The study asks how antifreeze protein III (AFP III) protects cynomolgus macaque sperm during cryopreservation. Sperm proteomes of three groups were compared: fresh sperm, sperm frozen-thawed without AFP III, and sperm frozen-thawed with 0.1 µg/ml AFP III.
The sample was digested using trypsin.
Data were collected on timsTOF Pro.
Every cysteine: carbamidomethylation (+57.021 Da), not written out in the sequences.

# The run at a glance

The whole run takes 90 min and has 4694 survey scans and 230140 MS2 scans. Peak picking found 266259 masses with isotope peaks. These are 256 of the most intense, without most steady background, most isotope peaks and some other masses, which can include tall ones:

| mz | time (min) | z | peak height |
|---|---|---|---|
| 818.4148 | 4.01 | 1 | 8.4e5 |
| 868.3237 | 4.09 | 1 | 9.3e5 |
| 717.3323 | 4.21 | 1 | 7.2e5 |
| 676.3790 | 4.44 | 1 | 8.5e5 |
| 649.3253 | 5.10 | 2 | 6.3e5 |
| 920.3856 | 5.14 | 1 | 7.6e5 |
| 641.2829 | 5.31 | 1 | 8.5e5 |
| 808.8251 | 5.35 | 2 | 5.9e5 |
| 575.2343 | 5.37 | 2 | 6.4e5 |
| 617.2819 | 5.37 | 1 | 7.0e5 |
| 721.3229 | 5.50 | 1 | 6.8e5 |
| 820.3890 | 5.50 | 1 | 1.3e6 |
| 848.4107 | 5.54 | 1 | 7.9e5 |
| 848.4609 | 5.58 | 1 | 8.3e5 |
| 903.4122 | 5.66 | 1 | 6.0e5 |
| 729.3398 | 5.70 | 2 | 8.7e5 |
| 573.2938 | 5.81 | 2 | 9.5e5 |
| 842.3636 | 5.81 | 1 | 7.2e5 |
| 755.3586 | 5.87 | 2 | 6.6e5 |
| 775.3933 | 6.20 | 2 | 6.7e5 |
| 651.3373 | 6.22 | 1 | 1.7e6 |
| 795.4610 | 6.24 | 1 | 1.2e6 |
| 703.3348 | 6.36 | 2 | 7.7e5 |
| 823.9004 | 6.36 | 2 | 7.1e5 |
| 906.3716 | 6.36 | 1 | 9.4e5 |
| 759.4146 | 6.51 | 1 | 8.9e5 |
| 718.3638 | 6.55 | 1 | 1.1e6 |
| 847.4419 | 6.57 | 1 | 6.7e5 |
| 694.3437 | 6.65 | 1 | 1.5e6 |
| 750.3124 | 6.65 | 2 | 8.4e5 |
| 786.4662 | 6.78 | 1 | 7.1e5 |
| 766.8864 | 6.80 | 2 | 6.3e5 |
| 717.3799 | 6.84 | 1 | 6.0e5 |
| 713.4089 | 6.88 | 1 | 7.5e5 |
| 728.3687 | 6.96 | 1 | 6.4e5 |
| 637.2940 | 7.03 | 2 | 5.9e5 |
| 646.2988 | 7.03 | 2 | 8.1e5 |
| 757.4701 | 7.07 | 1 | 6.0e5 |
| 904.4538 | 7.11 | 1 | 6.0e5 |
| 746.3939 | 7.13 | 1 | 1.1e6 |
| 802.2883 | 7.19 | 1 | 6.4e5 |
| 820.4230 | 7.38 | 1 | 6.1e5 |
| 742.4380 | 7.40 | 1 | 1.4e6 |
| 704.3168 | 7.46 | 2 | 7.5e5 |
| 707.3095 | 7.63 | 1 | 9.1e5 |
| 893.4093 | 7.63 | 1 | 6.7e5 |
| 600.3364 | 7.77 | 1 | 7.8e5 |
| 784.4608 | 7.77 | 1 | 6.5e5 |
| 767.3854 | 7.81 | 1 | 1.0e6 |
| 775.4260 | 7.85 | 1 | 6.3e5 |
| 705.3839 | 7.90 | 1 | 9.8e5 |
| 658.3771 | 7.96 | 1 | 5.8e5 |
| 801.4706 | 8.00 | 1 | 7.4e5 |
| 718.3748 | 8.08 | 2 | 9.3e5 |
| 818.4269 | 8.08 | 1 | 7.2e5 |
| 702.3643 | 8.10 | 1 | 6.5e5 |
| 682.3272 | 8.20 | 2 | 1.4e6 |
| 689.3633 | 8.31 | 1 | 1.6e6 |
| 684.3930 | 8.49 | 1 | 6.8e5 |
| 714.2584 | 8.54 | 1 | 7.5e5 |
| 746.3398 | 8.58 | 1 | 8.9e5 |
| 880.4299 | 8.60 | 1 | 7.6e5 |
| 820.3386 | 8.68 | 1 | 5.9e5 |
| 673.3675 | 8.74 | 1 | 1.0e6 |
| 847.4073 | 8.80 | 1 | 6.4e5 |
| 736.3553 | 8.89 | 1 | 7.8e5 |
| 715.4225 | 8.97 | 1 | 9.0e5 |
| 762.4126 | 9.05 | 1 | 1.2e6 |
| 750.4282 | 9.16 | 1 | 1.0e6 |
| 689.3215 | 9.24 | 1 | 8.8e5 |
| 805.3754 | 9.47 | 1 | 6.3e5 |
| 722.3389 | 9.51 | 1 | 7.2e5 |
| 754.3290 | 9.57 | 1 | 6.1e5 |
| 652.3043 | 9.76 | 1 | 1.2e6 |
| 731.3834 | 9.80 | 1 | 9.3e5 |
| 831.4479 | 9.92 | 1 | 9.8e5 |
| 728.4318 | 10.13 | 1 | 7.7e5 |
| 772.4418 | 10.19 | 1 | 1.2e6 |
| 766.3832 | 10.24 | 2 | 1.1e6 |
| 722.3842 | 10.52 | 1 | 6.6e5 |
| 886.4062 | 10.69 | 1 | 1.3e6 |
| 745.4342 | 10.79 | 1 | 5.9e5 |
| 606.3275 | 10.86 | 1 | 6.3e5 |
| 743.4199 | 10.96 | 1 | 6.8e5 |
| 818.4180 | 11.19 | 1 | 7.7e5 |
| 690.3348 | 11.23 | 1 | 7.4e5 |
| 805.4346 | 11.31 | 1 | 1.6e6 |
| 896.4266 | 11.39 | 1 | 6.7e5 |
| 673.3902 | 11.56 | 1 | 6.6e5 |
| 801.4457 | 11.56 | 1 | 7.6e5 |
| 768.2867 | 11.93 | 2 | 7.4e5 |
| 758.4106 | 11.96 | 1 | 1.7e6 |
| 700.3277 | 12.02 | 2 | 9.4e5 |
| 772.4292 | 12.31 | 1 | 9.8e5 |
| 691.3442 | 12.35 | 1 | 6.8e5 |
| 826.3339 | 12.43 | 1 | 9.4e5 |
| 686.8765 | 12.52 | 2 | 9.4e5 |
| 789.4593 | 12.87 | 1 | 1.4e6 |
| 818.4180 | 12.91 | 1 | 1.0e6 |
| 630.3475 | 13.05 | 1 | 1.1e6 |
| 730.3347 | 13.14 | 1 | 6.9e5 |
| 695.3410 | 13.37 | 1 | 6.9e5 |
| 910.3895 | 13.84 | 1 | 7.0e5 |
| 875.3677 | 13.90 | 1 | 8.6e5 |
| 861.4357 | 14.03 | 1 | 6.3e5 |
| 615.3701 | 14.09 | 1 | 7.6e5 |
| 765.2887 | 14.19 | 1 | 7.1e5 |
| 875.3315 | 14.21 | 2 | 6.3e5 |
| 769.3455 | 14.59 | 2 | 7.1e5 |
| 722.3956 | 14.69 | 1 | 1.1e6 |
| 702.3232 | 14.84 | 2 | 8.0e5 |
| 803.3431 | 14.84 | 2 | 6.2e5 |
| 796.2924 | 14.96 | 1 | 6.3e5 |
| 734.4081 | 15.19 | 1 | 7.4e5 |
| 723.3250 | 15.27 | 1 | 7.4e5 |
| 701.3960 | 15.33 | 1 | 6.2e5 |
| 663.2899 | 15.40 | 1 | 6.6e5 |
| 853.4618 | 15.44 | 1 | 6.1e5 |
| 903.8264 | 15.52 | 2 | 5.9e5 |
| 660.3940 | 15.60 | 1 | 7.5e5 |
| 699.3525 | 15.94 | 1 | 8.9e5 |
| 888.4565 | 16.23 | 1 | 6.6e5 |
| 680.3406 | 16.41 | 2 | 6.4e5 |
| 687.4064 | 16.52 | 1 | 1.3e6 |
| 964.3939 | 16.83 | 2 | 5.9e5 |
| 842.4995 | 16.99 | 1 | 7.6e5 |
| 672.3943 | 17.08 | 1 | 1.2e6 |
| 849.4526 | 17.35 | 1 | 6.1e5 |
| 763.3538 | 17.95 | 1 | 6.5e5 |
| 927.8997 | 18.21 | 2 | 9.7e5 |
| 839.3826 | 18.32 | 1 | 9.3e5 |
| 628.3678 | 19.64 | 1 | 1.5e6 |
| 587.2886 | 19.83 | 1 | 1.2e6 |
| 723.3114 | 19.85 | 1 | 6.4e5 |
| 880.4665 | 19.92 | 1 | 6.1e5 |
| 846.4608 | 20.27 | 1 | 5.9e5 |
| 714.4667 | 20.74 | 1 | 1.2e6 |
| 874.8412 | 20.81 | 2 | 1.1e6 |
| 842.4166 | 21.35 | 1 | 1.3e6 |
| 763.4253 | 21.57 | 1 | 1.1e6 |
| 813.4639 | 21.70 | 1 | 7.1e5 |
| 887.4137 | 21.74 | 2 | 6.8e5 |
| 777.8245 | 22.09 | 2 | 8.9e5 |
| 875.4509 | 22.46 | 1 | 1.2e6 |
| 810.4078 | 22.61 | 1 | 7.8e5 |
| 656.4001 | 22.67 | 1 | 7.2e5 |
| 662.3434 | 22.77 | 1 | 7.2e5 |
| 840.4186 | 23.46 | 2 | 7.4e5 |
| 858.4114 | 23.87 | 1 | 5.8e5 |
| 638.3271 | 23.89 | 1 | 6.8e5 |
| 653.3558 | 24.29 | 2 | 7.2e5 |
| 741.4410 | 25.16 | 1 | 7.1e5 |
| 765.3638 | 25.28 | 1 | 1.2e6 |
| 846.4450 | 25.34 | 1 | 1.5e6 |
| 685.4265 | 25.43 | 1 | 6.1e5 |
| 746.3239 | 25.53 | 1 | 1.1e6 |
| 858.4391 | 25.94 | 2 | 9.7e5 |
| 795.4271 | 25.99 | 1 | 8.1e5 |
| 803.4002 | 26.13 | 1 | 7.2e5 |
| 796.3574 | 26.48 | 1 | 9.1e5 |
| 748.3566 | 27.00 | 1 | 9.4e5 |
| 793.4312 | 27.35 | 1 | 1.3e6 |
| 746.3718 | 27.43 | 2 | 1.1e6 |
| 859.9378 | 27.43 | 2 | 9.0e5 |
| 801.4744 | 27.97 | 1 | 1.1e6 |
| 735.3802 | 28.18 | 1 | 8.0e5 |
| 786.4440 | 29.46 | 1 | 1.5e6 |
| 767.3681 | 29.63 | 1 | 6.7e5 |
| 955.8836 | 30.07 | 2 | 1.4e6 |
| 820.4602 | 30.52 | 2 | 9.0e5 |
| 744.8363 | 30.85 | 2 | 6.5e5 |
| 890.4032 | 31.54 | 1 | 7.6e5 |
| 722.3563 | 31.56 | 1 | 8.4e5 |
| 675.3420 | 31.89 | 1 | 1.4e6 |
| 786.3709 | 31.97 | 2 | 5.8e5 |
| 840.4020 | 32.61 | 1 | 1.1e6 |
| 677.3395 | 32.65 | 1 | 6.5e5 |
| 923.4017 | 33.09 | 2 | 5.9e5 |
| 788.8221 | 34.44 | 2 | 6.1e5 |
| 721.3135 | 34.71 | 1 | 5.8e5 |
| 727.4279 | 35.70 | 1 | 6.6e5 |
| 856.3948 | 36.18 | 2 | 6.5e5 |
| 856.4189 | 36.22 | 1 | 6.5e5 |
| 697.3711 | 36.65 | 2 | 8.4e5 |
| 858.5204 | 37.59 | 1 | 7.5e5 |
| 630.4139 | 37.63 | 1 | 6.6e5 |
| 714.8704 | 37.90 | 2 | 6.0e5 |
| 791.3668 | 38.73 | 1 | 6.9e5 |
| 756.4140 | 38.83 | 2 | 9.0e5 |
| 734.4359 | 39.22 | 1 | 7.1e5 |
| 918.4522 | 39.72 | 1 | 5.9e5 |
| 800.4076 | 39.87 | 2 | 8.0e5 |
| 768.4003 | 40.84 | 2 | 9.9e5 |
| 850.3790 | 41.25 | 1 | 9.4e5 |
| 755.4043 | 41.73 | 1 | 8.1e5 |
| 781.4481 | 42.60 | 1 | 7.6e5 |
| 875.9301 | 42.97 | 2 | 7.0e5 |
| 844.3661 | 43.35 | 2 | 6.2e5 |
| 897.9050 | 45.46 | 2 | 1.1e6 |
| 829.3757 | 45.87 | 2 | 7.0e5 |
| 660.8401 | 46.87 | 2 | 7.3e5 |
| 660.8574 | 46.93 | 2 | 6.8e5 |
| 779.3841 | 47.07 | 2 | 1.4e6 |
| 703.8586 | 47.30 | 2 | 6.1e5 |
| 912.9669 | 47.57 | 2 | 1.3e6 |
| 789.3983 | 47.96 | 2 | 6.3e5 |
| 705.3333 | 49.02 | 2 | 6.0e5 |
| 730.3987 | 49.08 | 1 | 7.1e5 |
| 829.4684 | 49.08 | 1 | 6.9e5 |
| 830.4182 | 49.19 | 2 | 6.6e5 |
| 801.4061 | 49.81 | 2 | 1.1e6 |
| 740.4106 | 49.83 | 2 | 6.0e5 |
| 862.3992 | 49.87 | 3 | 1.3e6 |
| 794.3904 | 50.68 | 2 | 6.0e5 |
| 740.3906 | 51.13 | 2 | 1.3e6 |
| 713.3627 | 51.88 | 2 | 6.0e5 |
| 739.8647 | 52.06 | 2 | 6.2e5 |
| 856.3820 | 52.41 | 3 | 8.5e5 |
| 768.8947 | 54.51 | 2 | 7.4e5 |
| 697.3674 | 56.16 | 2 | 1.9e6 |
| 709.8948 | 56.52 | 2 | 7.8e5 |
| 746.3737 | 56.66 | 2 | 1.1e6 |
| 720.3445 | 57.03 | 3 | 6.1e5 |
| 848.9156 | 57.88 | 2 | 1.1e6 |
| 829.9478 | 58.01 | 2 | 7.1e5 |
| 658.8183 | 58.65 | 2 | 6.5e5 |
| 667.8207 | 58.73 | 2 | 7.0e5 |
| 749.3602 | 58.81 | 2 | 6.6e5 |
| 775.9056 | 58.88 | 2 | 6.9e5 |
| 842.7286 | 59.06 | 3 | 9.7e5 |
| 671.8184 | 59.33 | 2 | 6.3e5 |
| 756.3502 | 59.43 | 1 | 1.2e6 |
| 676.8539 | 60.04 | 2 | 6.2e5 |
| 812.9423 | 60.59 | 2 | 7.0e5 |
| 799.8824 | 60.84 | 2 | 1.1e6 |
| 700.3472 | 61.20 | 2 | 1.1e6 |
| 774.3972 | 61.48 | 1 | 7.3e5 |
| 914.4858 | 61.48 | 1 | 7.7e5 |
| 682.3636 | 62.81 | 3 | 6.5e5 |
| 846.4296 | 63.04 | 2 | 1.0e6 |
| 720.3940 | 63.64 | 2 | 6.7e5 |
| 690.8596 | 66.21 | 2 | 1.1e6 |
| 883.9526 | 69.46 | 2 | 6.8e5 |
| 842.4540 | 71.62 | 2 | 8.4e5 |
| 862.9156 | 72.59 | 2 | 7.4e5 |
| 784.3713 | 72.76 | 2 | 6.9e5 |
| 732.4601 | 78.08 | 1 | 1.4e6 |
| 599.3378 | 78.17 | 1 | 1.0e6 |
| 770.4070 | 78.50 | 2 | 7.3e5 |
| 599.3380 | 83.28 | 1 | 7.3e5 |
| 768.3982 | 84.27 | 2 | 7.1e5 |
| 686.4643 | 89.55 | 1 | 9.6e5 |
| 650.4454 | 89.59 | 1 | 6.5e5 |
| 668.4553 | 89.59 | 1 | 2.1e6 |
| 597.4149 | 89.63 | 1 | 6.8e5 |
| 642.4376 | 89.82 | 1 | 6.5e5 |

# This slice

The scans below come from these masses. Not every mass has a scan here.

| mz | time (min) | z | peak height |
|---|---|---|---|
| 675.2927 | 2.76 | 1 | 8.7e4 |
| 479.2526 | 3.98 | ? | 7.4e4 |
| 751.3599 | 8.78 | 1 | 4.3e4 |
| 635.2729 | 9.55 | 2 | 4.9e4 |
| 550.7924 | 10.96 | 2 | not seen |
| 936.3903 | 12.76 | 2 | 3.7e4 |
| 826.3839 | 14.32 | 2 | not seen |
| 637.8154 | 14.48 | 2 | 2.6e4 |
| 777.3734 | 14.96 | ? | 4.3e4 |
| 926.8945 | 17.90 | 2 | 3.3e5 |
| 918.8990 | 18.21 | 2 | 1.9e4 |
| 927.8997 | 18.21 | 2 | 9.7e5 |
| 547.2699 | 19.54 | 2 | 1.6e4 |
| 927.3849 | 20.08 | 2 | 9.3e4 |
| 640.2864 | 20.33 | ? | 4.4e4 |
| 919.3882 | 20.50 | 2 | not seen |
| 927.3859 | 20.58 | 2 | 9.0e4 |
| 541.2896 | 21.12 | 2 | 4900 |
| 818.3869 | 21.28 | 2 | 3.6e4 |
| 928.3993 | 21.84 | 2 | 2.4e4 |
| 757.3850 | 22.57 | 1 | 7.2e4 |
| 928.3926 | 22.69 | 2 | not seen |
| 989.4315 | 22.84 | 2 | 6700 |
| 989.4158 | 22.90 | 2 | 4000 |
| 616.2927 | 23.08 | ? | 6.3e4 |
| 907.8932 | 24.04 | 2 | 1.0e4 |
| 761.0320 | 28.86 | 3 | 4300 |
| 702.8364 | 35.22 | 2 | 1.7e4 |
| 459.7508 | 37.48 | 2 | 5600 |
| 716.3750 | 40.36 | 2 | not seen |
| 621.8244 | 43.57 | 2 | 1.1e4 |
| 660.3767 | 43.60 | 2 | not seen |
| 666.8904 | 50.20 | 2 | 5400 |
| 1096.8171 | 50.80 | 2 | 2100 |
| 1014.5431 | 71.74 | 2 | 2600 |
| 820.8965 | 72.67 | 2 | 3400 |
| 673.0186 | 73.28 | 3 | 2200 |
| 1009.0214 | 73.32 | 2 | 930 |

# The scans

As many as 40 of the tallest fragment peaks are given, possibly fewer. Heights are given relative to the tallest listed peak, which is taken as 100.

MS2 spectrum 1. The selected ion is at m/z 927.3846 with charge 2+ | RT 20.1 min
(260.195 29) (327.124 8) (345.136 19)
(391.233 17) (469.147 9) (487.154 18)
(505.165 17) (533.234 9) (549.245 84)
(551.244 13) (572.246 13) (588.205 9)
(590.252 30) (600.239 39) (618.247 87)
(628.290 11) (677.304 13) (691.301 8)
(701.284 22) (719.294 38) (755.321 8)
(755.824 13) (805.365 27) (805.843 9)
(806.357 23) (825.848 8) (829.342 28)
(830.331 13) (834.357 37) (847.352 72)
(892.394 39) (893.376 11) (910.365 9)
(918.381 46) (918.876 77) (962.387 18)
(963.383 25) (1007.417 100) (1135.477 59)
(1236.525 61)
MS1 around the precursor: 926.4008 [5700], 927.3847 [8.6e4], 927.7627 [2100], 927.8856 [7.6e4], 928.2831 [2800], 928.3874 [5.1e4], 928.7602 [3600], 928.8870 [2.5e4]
Peak labels: 260.195: y(2); 893.376: y(7); 1007.417: y(8); 1135.477: y(9); 1236.525: y(10); 755.321: y(12)++; 805.843: y(13)++; 834.357: y(14)++; 345.136: b(4); 505.165: b(5); 618.247: b(6); 719.294: b(7); 847.352: b(8); 549.245: y(4)-H2O; 825.848: y(14)-NH3++; 327.124: b(4)-H2O; 487.154: b(5)-H2O; 600.239: b(6)-H2O; 701.284: b(7)-H2O; 829.342: b(8)-H2O; 830.331: b(8)-NH3; 590.252: a(6); 691.301: a(7); 918.381: precursor-H2O++; 918.876: precursor-NH3++; 755.824: y(12)++ M+1
Putative peptide: GEGTCITQNSQ(-nh3)QCM(ox)LK
Confidence: 40%
Other candidates: GEGTCITQN(-nh3)SQQCM(ox)LK (30%); GEGTCITQNSQQ(-nh3)CM(ox)LK (5%)

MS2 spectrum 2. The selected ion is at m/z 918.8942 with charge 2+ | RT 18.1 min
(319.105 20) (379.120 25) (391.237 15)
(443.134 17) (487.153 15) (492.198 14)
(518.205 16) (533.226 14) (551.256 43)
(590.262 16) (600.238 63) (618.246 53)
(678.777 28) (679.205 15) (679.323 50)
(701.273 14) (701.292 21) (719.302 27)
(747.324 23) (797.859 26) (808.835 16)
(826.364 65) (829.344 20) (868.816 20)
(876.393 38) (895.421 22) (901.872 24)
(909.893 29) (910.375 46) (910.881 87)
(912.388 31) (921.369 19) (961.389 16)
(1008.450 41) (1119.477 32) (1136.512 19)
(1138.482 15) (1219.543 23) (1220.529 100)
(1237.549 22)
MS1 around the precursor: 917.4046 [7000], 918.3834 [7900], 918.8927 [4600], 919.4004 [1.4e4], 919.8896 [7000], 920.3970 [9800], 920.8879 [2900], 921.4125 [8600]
Peak labels: 391.237: y(3); 551.256: y(4); 679.323: y(5); 1008.450: y(8); 1136.512: y(9); 1237.549: y(10); 487.153: b(5); 600.238: b(6); 701.292: b(7); 829.344: b(8); 876.393: y(7)-H2O; 1119.477: y(9)-NH3; 1219.543: y(10)-H2O; 1220.529: y(10)-NH3; 747.324: y(12)-NH3++; 909.893: precursor-H2O++; 910.375: precursor-NH3++; 910.881: precursor-NH3++ M+1
Putative peptide: GEGT(-h2o)CITQNSQQCMLK
Confidence: 20%
Other candidates: GE(-h2o)GTCITQNSQQCMLK (10%); GEGTCIT(-h2o)QNSQQCMLK (10%)

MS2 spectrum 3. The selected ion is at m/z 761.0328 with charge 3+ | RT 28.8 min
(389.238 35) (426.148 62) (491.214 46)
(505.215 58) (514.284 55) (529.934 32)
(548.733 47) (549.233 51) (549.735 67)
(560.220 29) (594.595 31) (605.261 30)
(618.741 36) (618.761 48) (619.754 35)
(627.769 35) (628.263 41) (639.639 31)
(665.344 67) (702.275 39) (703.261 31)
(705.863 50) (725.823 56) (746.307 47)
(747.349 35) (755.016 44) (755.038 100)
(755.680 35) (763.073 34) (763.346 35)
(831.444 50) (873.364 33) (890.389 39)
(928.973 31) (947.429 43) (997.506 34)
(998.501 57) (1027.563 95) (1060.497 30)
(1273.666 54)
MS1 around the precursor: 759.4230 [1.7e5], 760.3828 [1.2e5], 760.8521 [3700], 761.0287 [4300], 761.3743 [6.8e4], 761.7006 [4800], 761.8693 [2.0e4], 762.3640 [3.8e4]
Peak labels: 389.238: y(3); 831.444: y(7); 1027.563: y(9); 514.284: y(9)++; 426.148: b(3); 702.275: b(5); 505.215: b(8)++; 548.733: b(9)++; 627.769: b(11)++; 725.823: b(13)++; 890.389: b(16)++; 618.761: b(11)-H2O++; 755.038: precursor-H2O+++; 549.233: b(9)++ M+1; 549.735: b(9)++ M+2
Putative peptide: CQHFEAVHSGTPVTNNLLEK
Confidence: 85%

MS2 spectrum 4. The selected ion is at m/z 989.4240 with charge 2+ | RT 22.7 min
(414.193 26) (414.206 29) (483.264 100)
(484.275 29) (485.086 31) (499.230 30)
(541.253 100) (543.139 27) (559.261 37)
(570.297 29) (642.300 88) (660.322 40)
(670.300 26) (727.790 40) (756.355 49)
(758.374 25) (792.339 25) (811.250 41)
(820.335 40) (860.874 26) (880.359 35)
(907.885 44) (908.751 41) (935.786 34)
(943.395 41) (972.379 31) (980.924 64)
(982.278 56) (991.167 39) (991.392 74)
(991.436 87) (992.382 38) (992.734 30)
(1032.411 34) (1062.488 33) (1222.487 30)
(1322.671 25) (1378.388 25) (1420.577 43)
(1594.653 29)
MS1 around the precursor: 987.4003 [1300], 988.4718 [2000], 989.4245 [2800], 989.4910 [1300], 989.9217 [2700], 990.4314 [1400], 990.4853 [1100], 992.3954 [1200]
Peak labels: 483.264: y(4); 570.297: y(5); 860.874: y(15)++; 559.261: b(5); 660.322: b(6); 820.335: b(7); 1222.487: b(11); 541.253: b(5)-H2O; 642.300: b(6)-H2O; 1032.411: b(9)-H2O; 980.924: precursor-NH3++
Putative peptide: EQTTVTCTEN(deam)GWSPNPR
Confidence: 45%

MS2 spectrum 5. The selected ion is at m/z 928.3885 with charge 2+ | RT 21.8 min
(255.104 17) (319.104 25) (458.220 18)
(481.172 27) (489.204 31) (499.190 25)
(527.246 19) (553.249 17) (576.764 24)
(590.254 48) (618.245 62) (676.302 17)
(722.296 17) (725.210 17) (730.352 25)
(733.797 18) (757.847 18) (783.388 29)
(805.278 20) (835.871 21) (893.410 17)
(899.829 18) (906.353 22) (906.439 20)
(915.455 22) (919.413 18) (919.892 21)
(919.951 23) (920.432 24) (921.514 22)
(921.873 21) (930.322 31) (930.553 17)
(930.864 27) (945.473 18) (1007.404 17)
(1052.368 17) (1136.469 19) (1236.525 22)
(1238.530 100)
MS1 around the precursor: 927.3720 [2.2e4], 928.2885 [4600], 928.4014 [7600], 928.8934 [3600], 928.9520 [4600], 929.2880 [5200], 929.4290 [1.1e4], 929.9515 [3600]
Peak labels: none made
Putative peptide: not identified

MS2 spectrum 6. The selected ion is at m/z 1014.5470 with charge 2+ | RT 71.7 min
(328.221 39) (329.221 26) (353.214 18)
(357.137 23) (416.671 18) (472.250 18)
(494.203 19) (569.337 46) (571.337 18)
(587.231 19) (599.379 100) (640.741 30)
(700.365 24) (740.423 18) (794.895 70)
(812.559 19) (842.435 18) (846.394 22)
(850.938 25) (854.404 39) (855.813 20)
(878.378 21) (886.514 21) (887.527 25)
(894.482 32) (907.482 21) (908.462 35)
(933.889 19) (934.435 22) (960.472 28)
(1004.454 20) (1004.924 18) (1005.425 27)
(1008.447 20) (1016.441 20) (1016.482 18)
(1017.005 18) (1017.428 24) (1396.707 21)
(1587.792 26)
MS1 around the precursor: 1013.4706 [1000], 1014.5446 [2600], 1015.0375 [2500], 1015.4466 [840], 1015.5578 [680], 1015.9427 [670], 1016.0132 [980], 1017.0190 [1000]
Peak labels: 599.379: y(5); 886.514: y(8); 1587.792: y(14); 850.938: y(15)++; 907.482: y(16)++; 328.221: b(3); 842.435: y(15)-NH3++
Putative peptide: TLLLPTCVEDSVTPITLR
Confidence: 60%

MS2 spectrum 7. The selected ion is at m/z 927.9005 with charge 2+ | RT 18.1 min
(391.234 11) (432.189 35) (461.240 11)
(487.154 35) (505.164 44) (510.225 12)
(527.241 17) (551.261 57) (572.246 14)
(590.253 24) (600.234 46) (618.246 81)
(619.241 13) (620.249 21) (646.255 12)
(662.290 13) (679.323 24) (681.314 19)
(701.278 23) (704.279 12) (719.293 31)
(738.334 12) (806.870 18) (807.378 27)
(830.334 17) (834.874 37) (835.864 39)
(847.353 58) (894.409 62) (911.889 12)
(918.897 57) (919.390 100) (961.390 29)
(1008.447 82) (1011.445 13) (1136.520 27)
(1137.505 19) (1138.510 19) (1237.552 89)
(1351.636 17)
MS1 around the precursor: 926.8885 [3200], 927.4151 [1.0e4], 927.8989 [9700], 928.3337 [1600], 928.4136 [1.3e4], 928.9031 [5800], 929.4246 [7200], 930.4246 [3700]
Peak labels: 391.234: y(3); 551.261: y(4); 679.323: y(5); 807.378: y(6); 894.409: y(7); 1008.447: y(8); 1136.520: y(9); 1237.552: y(10); 834.874: y(14)++; 505.164: b(5); 618.246: b(6); 719.293: b(7); 847.353: b(8); 961.390: b(9); 662.290: y(5)-NH3; 487.154: b(5)-H2O; 600.234: b(6)-H2O; 701.278: b(7)-H2O; 830.334: b(8)-NH3; 590.253: a(6); 918.897: precursor-H2O++; 919.390: precursor-NH3++; 432.189: int GTCI
Putative peptide: GEGTCITQNSQQCMLK
Confidence: 99%

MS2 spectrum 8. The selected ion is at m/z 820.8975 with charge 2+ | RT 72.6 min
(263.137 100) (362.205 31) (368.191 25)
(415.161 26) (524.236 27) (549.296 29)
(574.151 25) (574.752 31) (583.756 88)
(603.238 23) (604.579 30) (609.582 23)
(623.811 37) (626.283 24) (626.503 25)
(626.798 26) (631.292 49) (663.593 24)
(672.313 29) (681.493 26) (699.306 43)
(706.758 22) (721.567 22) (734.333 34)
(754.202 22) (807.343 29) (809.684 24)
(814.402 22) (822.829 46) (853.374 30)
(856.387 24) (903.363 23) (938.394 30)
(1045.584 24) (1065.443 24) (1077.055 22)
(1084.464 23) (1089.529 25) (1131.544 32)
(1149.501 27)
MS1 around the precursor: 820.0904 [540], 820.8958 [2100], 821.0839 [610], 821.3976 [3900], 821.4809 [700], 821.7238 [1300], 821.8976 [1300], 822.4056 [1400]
Peak labels: 263.137: y(2); 362.205: y(3); 699.306: b(6)-H2O; 1149.501: b(10)-NH3
Putative peptide: QMELSQYGQTIVPF
Confidence: 55%

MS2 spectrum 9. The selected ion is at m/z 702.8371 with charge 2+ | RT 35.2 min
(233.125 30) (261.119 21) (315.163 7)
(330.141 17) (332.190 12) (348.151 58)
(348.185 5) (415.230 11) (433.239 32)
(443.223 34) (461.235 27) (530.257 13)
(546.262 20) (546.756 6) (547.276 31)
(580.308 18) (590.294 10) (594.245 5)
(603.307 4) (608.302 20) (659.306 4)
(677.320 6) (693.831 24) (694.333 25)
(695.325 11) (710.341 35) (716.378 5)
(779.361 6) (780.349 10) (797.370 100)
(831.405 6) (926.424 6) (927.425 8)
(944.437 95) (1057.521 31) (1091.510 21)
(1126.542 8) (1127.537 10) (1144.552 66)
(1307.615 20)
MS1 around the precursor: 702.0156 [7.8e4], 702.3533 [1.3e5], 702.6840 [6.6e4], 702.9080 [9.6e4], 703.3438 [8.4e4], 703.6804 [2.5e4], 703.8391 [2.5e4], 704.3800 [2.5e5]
Peak labels: 332.190: y(3); 433.239: y(4); 547.276: y(5); 710.341: y(6); 797.370: y(7); 944.437: y(8); 1057.521: y(9); 1144.552: y(10); 1307.615: y(11); 261.119: b(2); 348.151: b(3); 461.235: b(4); 608.302: b(5); 315.163: y(3)-NH3; 415.230: y(4)-H2O; 530.257: y(5)-NH3; 779.361: y(7)-H2O; 780.349: y(7)-NH3; 926.424: y(8)-H2O; 1126.542: y(10)-H2O; 330.141: b(3)-H2O; 443.223: b(4)-H2O; 590.294: b(5)-H2O; 677.320: b(6)-H2O; 233.125: a(2); 580.308: a(5); 693.831: precursor-H2O++; 694.333: precursor-H2O++ M+1; 1127.537: y(10)-H2O M+1
Putative peptide: PYSLFSYNTQGK
Confidence: 99%

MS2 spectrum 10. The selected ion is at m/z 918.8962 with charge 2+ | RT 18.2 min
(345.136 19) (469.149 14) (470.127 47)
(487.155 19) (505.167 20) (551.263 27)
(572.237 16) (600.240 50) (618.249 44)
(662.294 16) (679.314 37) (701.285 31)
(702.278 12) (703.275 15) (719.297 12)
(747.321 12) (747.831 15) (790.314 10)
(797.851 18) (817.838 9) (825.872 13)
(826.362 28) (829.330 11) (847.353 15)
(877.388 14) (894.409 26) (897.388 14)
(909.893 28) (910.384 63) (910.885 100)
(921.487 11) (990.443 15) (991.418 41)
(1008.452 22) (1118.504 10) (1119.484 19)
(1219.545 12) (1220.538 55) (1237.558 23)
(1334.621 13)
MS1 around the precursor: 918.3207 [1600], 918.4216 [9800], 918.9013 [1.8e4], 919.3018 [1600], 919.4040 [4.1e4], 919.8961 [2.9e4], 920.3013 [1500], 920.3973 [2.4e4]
Compared with scan 7, the neutral mass is about 18.01 Da lighter. The peaks in common include scan 7's b(5), b(6), y(4), y(5), y(7) and y(8). Shifted by that mass, divided by the ion's charge: scan 7's b(7) to 701.285, y(10) to 1219.545, y(14)++ to 825.872.
Peak labels: 551.263: y(4); 679.314: y(5); 894.409: y(7); 1008.452: y(8); 1219.545: y(10); 825.872: y(14)++; 345.136: b(4); 505.167: b(5); 618.249: b(6); 701.285: b(7); 662.294: y(5)-NH3; 877.388: y(7)-NH3; 990.443: y(8)-H2O; 991.418: y(8)-NH3; 1118.504: y(9)-H2O; 1119.484: y(9)-NH3; 487.155: b(5)-H2O; 600.240: b(6)-H2O; 909.893: precursor-H2O++; 910.384: precursor-NH3++; 910.885: precursor-NH3++ M+1
Putative peptide: GEGTCIT(-h2o)QNSQQCMLK
Confidence: 65%
Other candidates: GEGT(-h2o)CITQNSQQCMLK (5%)

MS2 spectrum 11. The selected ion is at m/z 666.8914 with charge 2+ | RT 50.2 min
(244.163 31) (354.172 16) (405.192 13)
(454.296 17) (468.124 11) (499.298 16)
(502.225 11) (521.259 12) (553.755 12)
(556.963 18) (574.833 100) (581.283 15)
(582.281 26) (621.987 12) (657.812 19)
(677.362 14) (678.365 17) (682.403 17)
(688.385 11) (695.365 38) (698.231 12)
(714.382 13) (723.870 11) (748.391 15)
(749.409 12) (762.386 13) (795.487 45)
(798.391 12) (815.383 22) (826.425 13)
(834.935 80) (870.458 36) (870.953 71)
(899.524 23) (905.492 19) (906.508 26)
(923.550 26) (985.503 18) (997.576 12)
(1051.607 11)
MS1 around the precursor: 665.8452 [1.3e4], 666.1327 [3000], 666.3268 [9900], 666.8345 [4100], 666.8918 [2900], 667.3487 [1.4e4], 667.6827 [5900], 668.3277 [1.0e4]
Peak labels: 244.163: y(2); 454.296: y(4); 682.403: y(6); 795.487: y(7); 923.550: y(8); 1051.607: y(9); 574.833: y(10)++; 906.508: y(8)-NH3; 521.259: b(5)-NH3; 748.391: b(7)-H2O; 354.172: int PQQ; 582.281: int PQQLD; 695.365: int PQQLDI
Putative peptide: LAPQQLDIPIPK
Confidence: 99%

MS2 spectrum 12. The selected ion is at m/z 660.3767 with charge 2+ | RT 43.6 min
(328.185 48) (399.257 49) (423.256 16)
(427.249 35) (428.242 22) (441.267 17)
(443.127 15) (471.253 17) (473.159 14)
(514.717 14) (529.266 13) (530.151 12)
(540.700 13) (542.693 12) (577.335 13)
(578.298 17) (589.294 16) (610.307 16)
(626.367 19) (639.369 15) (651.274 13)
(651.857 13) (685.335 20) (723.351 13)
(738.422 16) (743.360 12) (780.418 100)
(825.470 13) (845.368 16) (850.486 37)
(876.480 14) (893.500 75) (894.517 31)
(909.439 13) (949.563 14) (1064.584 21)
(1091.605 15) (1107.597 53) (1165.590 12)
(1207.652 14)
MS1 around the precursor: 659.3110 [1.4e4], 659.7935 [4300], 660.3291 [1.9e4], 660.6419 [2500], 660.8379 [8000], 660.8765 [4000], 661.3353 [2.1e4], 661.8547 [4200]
Peak labels: 423.256: y(3); 780.418: y(6); 893.500: y(7); 1107.597: y(9); 328.185: b(3); 427.249: b(4); 577.335: y(4)-NH3; 876.480: y(7)-NH3; 399.257: a(4); 651.857: precursor-NH3++; 471.253: int IGEK(carb)
Putative peptide: IVDVIGEK(carb)IYK
Confidence: 80%
Other candidates: IVDVIGEKIYK(carb) (10%)

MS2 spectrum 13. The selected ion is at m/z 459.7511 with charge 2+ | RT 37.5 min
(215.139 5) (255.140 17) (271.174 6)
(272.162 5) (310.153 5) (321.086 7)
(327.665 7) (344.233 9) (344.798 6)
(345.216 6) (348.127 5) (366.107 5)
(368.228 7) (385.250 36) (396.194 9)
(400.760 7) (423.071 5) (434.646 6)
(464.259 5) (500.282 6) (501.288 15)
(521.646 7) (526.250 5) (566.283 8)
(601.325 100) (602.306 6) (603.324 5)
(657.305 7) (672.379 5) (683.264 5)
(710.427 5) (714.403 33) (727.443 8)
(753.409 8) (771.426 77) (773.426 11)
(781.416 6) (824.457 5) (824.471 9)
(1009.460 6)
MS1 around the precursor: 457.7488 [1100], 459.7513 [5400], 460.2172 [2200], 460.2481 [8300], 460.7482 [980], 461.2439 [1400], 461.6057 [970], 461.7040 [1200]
Peak labels: 385.250: y(3); 500.282: y(4); 601.325: y(5); 714.403: y(6); 771.426: y(7); 255.140: y(2)-NH3; 368.228: y(3)-NH3; 753.409: y(7)-H2O
Putative peptide: FGITDLPR
Confidence: 99%

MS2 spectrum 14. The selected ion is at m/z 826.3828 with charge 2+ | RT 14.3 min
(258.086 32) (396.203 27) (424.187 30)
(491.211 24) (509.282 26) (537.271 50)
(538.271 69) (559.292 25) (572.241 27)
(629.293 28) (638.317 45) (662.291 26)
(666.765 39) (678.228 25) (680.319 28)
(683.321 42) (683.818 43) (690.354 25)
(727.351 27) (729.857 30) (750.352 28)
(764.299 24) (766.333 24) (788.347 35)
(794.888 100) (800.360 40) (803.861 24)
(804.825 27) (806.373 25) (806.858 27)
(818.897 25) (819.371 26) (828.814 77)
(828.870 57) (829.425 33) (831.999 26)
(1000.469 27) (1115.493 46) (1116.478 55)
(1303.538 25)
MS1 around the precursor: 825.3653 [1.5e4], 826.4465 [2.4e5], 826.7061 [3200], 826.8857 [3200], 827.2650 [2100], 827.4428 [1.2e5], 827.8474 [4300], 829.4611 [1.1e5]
Peak labels: 1115.493: y(10); 683.321: y(12)++; 424.187: b(4); 537.271: b(5); 638.317: b(6); 683.818: y(12)++ M+1
Putative peptide: SQAHITASM(ox)TMTTQK
Confidence: 55%
Other candidates: SQAHITASMTM(ox)TTQK (15%)

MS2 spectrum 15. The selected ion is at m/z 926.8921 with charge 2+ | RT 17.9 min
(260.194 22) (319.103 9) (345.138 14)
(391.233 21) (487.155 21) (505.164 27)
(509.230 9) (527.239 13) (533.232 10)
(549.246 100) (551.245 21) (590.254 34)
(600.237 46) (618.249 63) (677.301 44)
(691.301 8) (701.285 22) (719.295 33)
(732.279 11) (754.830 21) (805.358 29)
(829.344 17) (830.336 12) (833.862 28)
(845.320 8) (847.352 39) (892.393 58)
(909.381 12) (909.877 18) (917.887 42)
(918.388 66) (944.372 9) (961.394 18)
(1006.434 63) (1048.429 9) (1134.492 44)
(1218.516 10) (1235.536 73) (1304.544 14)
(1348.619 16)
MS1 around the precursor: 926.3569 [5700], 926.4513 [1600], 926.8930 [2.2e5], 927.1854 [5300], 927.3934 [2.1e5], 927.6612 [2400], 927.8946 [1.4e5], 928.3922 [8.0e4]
Peak labels: none made
Putative peptide: unassigned

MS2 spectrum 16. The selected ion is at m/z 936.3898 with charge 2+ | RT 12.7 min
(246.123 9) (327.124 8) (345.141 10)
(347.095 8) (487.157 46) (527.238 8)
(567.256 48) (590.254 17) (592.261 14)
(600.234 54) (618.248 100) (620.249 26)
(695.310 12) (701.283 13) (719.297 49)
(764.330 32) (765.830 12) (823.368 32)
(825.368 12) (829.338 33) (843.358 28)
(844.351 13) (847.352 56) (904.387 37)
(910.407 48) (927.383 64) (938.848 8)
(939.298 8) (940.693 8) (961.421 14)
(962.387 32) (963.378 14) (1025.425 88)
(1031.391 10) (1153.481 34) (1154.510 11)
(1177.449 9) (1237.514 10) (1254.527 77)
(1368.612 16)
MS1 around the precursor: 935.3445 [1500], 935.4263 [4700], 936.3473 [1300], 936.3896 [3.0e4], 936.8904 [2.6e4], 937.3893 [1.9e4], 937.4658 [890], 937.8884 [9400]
Compared with scan 7, the neutral mass is about 16.98 Da heavier. The peaks in common include that scan's b(6), b(7) and b(8). Shifted by that mass, divided by the ion's charge: scan 7's y(8) to 1025.425, y(9) to 1153.481, y(10) to 1254.527, y(14)++ to 843.358.
Peak labels: 567.256: y(4); 695.310: y(5); 823.368: y(6); 910.407: y(7); 1025.425: y(8); 1153.481: y(9); 1254.527: y(10); 764.330: y(12)++; 843.358: y(14)++; 345.141: b(4); 618.248: b(6); 719.297: b(7); 847.352: b(8); 962.387: b(9); 1177.449: b(11); 1237.514: y(10)-NH3; 327.124: b(4)-H2O; 487.157: b(5)-H2O; 600.234: b(6)-H2O; 701.283: b(7)-H2O; 829.338: b(8)-H2O; 1031.391: b(10)-H2O; 590.254: a(6); 904.387: precursor-CH4SO++; 927.383: precursor-H2O++
Putative peptide: GEGTCITQN(deam)SQQCM(ox)LK
Confidence: 99%

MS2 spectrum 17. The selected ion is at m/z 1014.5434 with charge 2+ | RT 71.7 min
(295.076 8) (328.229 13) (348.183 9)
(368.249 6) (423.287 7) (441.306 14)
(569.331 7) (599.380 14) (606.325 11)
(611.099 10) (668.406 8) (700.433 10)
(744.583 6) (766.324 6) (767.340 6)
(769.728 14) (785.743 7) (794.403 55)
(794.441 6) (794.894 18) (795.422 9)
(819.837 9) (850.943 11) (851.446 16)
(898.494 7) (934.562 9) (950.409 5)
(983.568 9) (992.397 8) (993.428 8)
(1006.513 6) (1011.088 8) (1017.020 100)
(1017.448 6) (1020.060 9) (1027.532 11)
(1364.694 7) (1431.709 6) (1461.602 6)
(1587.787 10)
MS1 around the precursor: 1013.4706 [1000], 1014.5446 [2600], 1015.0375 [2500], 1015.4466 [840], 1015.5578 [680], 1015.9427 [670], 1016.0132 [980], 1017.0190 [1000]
Peak labels: 599.380: y(5); 700.433: y(6); 1587.787: y(14); 794.403: y(14)++; 850.943: y(15)++; 328.229: b(3); 441.306: b(4); 898.494: b(8); 1027.532: b(9); 983.568: y(9)-H2O; 606.325: y(11)-H2O++; 423.287: b(4)-H2O; 851.446: y(15)++ M+1
Putative peptide: TLLLPTCVEDSVTPITLR
Confidence: 85%

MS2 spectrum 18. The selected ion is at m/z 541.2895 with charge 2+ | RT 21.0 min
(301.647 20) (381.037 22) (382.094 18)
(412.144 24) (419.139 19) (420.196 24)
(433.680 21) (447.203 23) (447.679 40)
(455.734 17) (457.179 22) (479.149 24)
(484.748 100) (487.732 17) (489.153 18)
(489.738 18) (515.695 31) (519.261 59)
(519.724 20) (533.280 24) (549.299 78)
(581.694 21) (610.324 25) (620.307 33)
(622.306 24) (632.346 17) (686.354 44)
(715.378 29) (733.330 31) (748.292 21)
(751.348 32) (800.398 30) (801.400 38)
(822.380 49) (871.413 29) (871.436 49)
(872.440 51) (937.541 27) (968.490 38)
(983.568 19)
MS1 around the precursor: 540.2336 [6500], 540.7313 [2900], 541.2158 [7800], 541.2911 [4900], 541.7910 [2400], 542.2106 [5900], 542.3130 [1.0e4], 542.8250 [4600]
Peak labels: 549.299: y(5); 686.354: y(6); 800.398: y(7); 871.436: y(8); 968.490: y(9); 484.748: y(9)++; 533.280: b(5); 632.346: b(6); 715.378: b(7)-H2O; 420.196: int PANH; 519.261: int PANHV; 620.307: int PANHVT; 872.440: y(8) M+1
Putative peptide: LPANHVTMAK
Confidence: 99%

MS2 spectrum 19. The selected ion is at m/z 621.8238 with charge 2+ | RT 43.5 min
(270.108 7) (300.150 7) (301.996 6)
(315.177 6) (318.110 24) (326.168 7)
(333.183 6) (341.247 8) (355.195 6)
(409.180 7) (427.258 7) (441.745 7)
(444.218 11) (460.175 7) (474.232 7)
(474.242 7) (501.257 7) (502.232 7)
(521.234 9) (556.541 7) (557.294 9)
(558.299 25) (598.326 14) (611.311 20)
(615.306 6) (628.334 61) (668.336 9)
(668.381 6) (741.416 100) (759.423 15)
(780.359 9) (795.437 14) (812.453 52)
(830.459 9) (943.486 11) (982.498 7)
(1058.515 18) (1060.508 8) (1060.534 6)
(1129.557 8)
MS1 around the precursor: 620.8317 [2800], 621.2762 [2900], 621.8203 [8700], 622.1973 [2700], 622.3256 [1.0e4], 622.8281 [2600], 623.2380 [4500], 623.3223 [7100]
Peak labels: 333.183: y(3); 444.218: y(4); 557.294: y(5); 628.334: y(6); 741.416: y(7); 812.453: y(8); 943.486: y(9); 1058.515: y(10); 1129.557: y(11); 300.150: b(3); 502.232: b(5); 615.306: b(6); 315.177: y(3)-H2O; 611.311: y(6)-NH3; 795.437: y(8)-NH3; 668.336: b(7)-H2O; 474.232: a(5); 318.110: int ADM
Putative peptide: LADMALALE(-h2o)SAR
Confidence: 60%
Other candidates: LADMALALES(-h2o)AR (25%)

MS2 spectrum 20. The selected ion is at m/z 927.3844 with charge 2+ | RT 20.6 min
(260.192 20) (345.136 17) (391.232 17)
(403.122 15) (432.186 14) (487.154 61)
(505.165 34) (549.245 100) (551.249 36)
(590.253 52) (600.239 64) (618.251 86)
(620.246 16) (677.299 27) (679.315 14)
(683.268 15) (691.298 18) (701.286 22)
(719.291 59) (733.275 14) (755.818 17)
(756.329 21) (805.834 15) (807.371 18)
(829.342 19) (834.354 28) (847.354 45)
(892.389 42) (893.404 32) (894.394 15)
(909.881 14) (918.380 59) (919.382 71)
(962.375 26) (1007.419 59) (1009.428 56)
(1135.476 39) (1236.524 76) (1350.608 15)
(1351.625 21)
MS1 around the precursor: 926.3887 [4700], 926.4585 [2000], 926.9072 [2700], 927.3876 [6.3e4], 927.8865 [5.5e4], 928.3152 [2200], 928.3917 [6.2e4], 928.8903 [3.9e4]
Peak labels: 260.192: y(2); 1007.419: y(8); 1135.476: y(9); 1236.524: y(10); 834.354: y(14)++; 345.136: b(4); 505.165: b(5); 618.251: b(6); 719.291: b(7); 847.354: b(8); 549.245: y(4)-H2O; 892.389: y(7)-H2O; 487.154: b(5)-H2O; 600.239: b(6)-H2O; 701.286: b(7)-H2O; 829.342: b(8)-H2O; 590.253: a(6); 691.298: a(7); 918.380: precursor-H2O++; 432.186: int GTCI
Putative peptide: GEGTCITQN(-nh3)SQQCM(ox)LK
Confidence: 20%
Other candidates: GEGTCITQNSQ(-nh3)QCM(ox)LK (10%)

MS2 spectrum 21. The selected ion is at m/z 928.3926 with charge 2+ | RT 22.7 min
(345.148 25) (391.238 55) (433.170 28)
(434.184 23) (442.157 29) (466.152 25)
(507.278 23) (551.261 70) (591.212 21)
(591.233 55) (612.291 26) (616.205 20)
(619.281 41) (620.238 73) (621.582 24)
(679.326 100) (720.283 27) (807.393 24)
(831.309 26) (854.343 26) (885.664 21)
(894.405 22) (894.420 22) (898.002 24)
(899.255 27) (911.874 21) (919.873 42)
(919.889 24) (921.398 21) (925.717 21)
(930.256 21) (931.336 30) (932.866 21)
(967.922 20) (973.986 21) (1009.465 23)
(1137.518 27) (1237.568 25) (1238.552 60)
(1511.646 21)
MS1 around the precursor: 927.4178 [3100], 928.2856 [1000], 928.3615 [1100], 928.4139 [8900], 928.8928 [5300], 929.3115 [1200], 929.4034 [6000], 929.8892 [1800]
Relative to scan 7, the neutral mass is about 0.98 Da heavier. The peaks in common include scan 7's y(3), y(4), y(5), y(6) and y(7). Moved by the same mass: that scan's y(9) to 1137.518, y(10) to 1238.552.
Peak labels: 391.238: y(3); 551.261: y(4); 679.326: y(5); 807.393: y(6); 894.420: y(7); 1137.518: y(9); 1238.552: y(10); 1511.646: y(12); 919.889: precursor-NH3++
Putative peptide: GEGTCITQN(deam)SQQCMLK
Confidence: 55%
Other candidates: GEGTCITQ(deam)NSQQCMLK (40%)

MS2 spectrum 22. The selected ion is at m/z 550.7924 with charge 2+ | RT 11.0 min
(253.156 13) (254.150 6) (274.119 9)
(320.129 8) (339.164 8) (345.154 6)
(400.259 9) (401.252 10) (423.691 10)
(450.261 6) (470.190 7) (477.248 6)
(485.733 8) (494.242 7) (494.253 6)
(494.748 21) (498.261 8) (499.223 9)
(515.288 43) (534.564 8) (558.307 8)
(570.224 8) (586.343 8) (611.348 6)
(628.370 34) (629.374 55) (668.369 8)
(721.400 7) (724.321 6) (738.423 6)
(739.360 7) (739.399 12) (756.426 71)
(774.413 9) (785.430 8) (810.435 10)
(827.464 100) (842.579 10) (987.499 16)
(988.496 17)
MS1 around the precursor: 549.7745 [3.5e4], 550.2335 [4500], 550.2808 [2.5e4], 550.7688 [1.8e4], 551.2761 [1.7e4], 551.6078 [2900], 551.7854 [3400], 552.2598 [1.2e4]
Peak labels: 400.259: y(3); 515.288: y(4); 628.370: y(5); 756.426: y(6); 827.464: y(7); 987.499: y(8); 494.253: y(8)++; 274.119: b(2); 345.154: b(3); 498.261: y(4)-NH3; 611.348: y(5)-NH3; 738.423: y(6)-H2O; 739.399: y(6)-NH3; 810.435: y(7)-NH3; 485.733: y(8)-NH3++; 988.496: y(8) M+1
Putative peptide: LCAQIDKPR
Confidence: 99%

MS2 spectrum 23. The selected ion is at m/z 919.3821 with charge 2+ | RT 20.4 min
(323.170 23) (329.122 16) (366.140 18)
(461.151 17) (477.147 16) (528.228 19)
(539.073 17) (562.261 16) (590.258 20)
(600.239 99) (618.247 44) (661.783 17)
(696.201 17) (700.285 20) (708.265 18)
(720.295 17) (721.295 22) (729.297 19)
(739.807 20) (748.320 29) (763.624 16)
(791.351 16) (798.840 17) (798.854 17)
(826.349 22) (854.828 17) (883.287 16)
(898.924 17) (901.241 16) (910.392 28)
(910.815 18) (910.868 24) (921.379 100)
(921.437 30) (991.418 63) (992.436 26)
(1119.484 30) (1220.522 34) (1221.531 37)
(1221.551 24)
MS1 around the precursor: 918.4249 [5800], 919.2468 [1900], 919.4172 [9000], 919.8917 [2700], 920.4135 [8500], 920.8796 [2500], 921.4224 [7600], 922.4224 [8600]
Peak labels: none made
Putative peptide: no confident match

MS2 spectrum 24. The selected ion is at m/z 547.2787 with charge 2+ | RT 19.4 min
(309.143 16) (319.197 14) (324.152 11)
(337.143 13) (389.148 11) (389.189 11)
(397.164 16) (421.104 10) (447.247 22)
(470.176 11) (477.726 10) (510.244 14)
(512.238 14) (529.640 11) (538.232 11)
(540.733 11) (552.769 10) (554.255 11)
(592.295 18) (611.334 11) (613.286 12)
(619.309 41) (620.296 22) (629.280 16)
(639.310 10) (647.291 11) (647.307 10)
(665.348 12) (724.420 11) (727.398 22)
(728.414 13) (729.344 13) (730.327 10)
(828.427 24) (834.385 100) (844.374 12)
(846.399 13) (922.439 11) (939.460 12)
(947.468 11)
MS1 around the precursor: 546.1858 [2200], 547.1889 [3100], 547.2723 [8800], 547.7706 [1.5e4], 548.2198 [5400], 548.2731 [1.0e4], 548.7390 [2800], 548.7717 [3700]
Peak labels: 319.197: y(3); 447.247: y(4); 828.427: y(7); 397.164: b(3); 510.244: b(4); 647.307: b(5); 324.152: b(5)++; 846.399: b(7); 947.468: b(8); 939.460: y(8)-NH3; 619.309: a(5)
Putative peptide: HQMLHQATK
Confidence: 99%

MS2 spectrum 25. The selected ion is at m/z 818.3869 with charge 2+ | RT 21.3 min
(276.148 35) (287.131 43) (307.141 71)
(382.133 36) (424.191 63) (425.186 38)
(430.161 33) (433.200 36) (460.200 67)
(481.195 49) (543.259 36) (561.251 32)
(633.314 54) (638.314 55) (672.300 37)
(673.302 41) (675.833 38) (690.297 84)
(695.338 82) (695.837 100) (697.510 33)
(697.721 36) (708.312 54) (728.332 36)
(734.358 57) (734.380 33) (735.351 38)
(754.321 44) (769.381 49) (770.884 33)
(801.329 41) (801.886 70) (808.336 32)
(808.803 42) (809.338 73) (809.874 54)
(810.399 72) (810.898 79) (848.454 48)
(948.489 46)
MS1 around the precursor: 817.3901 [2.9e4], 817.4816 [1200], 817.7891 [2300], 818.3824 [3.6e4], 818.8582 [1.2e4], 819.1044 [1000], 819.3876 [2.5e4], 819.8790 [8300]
Peak labels: none made
Putative peptide: unknown

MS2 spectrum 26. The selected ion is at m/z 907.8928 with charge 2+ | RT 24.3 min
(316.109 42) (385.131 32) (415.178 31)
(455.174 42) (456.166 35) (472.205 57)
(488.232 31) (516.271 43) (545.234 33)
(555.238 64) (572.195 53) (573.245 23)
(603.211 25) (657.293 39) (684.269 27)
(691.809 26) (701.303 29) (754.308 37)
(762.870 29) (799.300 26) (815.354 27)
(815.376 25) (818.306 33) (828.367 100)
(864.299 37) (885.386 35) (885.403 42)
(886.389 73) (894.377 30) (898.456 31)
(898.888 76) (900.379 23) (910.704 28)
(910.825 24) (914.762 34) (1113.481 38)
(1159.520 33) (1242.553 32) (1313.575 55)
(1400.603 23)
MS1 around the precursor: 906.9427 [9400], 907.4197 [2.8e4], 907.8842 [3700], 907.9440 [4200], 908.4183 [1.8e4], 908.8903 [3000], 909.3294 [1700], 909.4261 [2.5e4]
Peak labels: 472.205: y(3); 828.367: y(7); 885.403: y(8); 1113.481: y(10); 1242.553: y(11); 1313.575: y(12); 657.293: y(12)++; 1400.603: y(13); 316.109: b(3); 415.178: b(4); 573.245: b(6); 455.174: y(3)-NH3; 691.809: y(13)-H2O++; 555.238: b(6)-H2O; 684.269: b(7)-H2O; 799.300: b(8)-H2O; 898.888: precursor-H2O++
Putative peptide: GEEVSAEDLGGADLHCR
Confidence: 90%

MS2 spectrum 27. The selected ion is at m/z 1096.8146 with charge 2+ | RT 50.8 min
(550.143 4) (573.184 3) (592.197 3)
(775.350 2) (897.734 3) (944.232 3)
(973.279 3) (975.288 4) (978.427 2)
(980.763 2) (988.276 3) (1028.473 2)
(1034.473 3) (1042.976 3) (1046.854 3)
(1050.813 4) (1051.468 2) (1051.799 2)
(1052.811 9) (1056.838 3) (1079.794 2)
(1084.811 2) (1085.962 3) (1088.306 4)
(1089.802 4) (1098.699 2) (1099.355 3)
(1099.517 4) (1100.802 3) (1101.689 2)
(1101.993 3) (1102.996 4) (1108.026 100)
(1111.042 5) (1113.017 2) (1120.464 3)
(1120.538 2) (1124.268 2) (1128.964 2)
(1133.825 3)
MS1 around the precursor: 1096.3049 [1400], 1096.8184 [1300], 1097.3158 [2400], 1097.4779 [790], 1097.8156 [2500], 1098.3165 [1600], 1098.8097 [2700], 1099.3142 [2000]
Peak labels: none made
Putative peptide: no confident match

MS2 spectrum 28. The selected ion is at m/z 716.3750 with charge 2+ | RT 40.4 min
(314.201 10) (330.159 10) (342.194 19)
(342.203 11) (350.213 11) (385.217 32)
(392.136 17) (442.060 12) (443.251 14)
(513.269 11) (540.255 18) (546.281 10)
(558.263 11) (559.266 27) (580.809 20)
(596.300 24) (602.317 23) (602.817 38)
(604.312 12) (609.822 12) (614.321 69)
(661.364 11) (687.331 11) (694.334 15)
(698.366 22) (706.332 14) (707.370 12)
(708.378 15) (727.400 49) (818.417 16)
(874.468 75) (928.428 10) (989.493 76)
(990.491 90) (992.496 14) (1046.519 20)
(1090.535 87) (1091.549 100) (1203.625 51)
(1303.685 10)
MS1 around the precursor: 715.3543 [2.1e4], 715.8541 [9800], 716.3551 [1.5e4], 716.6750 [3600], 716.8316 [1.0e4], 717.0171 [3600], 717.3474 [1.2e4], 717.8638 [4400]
Peak labels: 385.217: y(3); 513.269: y(4); 614.321: y(5); 727.400: y(6); 874.468: y(7); 989.493: y(8); 1090.535: y(9); 1203.625: y(10); 602.317: y(10)++; 342.203: b(3); 443.251: b(4); 558.263: b(5); 818.417: b(7); 596.300: y(5)-H2O; 540.255: b(5)-H2O; 687.331: b(6)-H2O; 314.201: a(3); 707.370: precursor-H2O++; 990.491: y(8) M+1
Putative peptide: EVITDFLTQTHK
Confidence: 99%

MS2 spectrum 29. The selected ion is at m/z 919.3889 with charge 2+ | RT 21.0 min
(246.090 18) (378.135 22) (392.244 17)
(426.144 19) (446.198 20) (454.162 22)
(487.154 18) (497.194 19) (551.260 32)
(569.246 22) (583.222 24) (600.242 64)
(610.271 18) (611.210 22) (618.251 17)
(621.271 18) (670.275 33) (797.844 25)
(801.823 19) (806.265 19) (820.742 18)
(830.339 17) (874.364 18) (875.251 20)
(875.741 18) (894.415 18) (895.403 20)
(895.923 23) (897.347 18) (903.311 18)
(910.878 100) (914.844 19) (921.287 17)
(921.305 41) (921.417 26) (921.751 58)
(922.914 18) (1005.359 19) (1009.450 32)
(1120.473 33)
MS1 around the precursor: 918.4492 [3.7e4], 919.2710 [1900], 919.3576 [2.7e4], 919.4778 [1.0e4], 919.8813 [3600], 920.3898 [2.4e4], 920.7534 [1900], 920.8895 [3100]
Peak labels: 551.260: y(4); 894.415: y(7); 797.844: y(13)++; 618.251: b(6); 487.154: b(5)-H2O; 600.242: b(6)-H2O; 830.339: b(8)-NH3; 910.878: precursor-NH3++
Putative peptide: GEGTCITQN(-nh3)SQQCMLK
Confidence: 15%
Other candidates: GEGTCITQ(-nh3)NSQQCMLK (10%)

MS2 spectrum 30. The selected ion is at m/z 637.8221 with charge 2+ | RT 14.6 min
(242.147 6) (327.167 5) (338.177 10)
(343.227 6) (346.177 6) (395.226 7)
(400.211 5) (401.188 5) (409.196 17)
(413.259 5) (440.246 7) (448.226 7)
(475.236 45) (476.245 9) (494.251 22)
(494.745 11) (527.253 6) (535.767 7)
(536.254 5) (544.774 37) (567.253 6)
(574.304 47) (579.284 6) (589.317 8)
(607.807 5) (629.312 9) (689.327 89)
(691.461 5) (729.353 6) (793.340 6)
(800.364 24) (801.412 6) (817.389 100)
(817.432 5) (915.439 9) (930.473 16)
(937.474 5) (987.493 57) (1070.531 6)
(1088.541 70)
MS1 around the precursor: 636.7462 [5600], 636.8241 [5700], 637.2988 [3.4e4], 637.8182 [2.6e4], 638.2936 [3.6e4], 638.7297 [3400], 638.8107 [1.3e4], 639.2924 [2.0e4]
Peak labels: 338.177: y(2); 475.236: y(3); 574.304: y(4); 689.327: y(5); 817.389: y(6); 409.196: y(6)++; 930.473: y(7); 987.493: y(8); 494.251: y(8)++; 1088.541: y(9); 544.774: y(9)++; 937.474: b(9); 800.364: y(6)-NH3; 1070.531: y(9)-H2O; 535.767: y(9)-H2O++; 536.254: y(9)-NH3++; 327.167: b(4)-H2O; 440.246: b(5)-H2O; 629.312: precursor-NH3++; 242.147: int LQ
Putative peptide: SVTGLQDVHYR
Confidence: 99%

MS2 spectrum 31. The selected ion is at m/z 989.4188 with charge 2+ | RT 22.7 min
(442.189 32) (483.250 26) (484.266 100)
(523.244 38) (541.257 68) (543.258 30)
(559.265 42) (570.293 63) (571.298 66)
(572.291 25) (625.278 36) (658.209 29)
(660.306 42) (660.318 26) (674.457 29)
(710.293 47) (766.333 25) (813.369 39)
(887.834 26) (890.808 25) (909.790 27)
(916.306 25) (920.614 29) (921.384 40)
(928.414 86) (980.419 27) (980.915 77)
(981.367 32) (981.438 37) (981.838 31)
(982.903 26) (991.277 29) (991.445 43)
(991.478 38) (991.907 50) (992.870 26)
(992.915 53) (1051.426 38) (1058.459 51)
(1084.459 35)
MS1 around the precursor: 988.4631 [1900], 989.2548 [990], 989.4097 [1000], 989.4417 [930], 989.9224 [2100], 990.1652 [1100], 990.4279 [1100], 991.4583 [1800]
Peak labels: 570.293: y(5); 928.414: y(8); 710.293: y(12)++; 559.265: b(5); 660.318: b(6); 921.384: b(8); 442.189: b(4)-H2O; 541.257: b(5)-H2O; 980.419: precursor-H2O++; 980.915: precursor-NH3++
Putative peptide: EQTTVTCTEN(deam)GWSPNPR
Confidence: 25%

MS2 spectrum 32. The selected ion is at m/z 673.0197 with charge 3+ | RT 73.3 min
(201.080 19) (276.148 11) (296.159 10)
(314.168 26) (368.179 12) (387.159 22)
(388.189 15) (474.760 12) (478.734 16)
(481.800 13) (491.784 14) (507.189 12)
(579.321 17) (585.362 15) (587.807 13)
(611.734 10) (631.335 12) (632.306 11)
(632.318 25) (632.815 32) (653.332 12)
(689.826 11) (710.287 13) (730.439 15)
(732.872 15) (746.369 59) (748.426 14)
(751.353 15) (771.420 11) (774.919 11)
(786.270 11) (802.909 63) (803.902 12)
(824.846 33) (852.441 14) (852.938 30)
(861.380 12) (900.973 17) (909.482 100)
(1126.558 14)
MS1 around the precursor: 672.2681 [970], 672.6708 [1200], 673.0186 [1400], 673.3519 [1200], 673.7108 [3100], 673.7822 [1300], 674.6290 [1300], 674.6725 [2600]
Peak labels: 276.148: y(2); 478.734: y(7)++; 1126.558: y(9); 632.318: y(10)++; 689.826: y(11)++; 746.369: y(12)++; 802.909: y(13)++; 852.441: y(14)++; 314.168: b(3); 474.760: b(9)++; 296.159: b(3)-H2O; 632.815: y(10)++ M+1
Putative peptide: AELVLLDHGLYQFLEEK
Confidence: 99%

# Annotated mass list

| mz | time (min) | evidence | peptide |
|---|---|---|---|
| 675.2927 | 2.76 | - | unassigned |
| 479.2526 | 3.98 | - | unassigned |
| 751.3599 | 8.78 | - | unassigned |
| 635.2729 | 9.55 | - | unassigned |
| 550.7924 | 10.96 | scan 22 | LCAQIDKPR |
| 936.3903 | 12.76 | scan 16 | GEGTCITQN(deam)SQQCM(ox)LK |
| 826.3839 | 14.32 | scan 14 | SQAHITASM(ox)TMTTQK (uncertain) |
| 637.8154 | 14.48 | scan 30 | SVTGLQDVHYR |
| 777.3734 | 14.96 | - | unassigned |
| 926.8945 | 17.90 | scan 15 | unassigned |
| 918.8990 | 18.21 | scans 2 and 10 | GEGTCIT(-h2o)QNSQQCMLK (uncertain) |
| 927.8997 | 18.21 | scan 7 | GEGTCITQNSQQCMLK |
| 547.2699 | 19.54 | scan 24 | HQMLHQATK |
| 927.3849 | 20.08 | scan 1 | GEGTCITQNSQ(-nh3)QCM(ox)LK (only a guess) |
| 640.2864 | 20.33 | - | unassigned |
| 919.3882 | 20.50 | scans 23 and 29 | GEGTCITQN(-nh3)SQQCMLK (only a guess) |
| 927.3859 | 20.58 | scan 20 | GEGTCITQN(-nh3)SQQCM(ox)LK (only a guess) |
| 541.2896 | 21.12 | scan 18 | LPANHVTMAK |
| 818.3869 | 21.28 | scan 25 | unassigned |
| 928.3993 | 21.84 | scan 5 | unassigned |
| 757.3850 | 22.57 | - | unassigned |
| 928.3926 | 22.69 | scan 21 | GEGTCITQN(deam)SQQCMLK (site uncertain) |
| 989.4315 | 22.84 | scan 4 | EQTTVTCTEN(deam)GWSPNPR (only a guess) |
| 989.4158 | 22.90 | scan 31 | EQTTVTCTEN(deam)GWSPNPR (only a guess) |
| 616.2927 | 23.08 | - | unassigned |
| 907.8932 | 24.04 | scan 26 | GEEVSAEDLGGADLHCR |
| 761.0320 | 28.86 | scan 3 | CQHFEAVHSGTPVTNNLLEK |
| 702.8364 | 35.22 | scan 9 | PYSLFSYNTQGK |
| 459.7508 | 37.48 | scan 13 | FGITDLPR |
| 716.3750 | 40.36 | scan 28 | EVITDFLTQTHK |
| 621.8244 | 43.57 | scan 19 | LADMALALE(-h2o)SAR (site uncertain) |
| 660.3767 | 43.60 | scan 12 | IVDVIGEK(carb)IYK (site uncertain) |
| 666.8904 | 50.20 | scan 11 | LAPQQLDIPIPK |
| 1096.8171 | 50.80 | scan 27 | unassigned |
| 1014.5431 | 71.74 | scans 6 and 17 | TLLLPTCVEDSVTPITLR |
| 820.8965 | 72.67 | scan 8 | QMELSQYGQTIVPF (uncertain) |
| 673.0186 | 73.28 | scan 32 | AELVLLDHGLYQFLEEK |
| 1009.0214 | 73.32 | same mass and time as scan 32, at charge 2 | AELVLLDHGLYQFLEEK |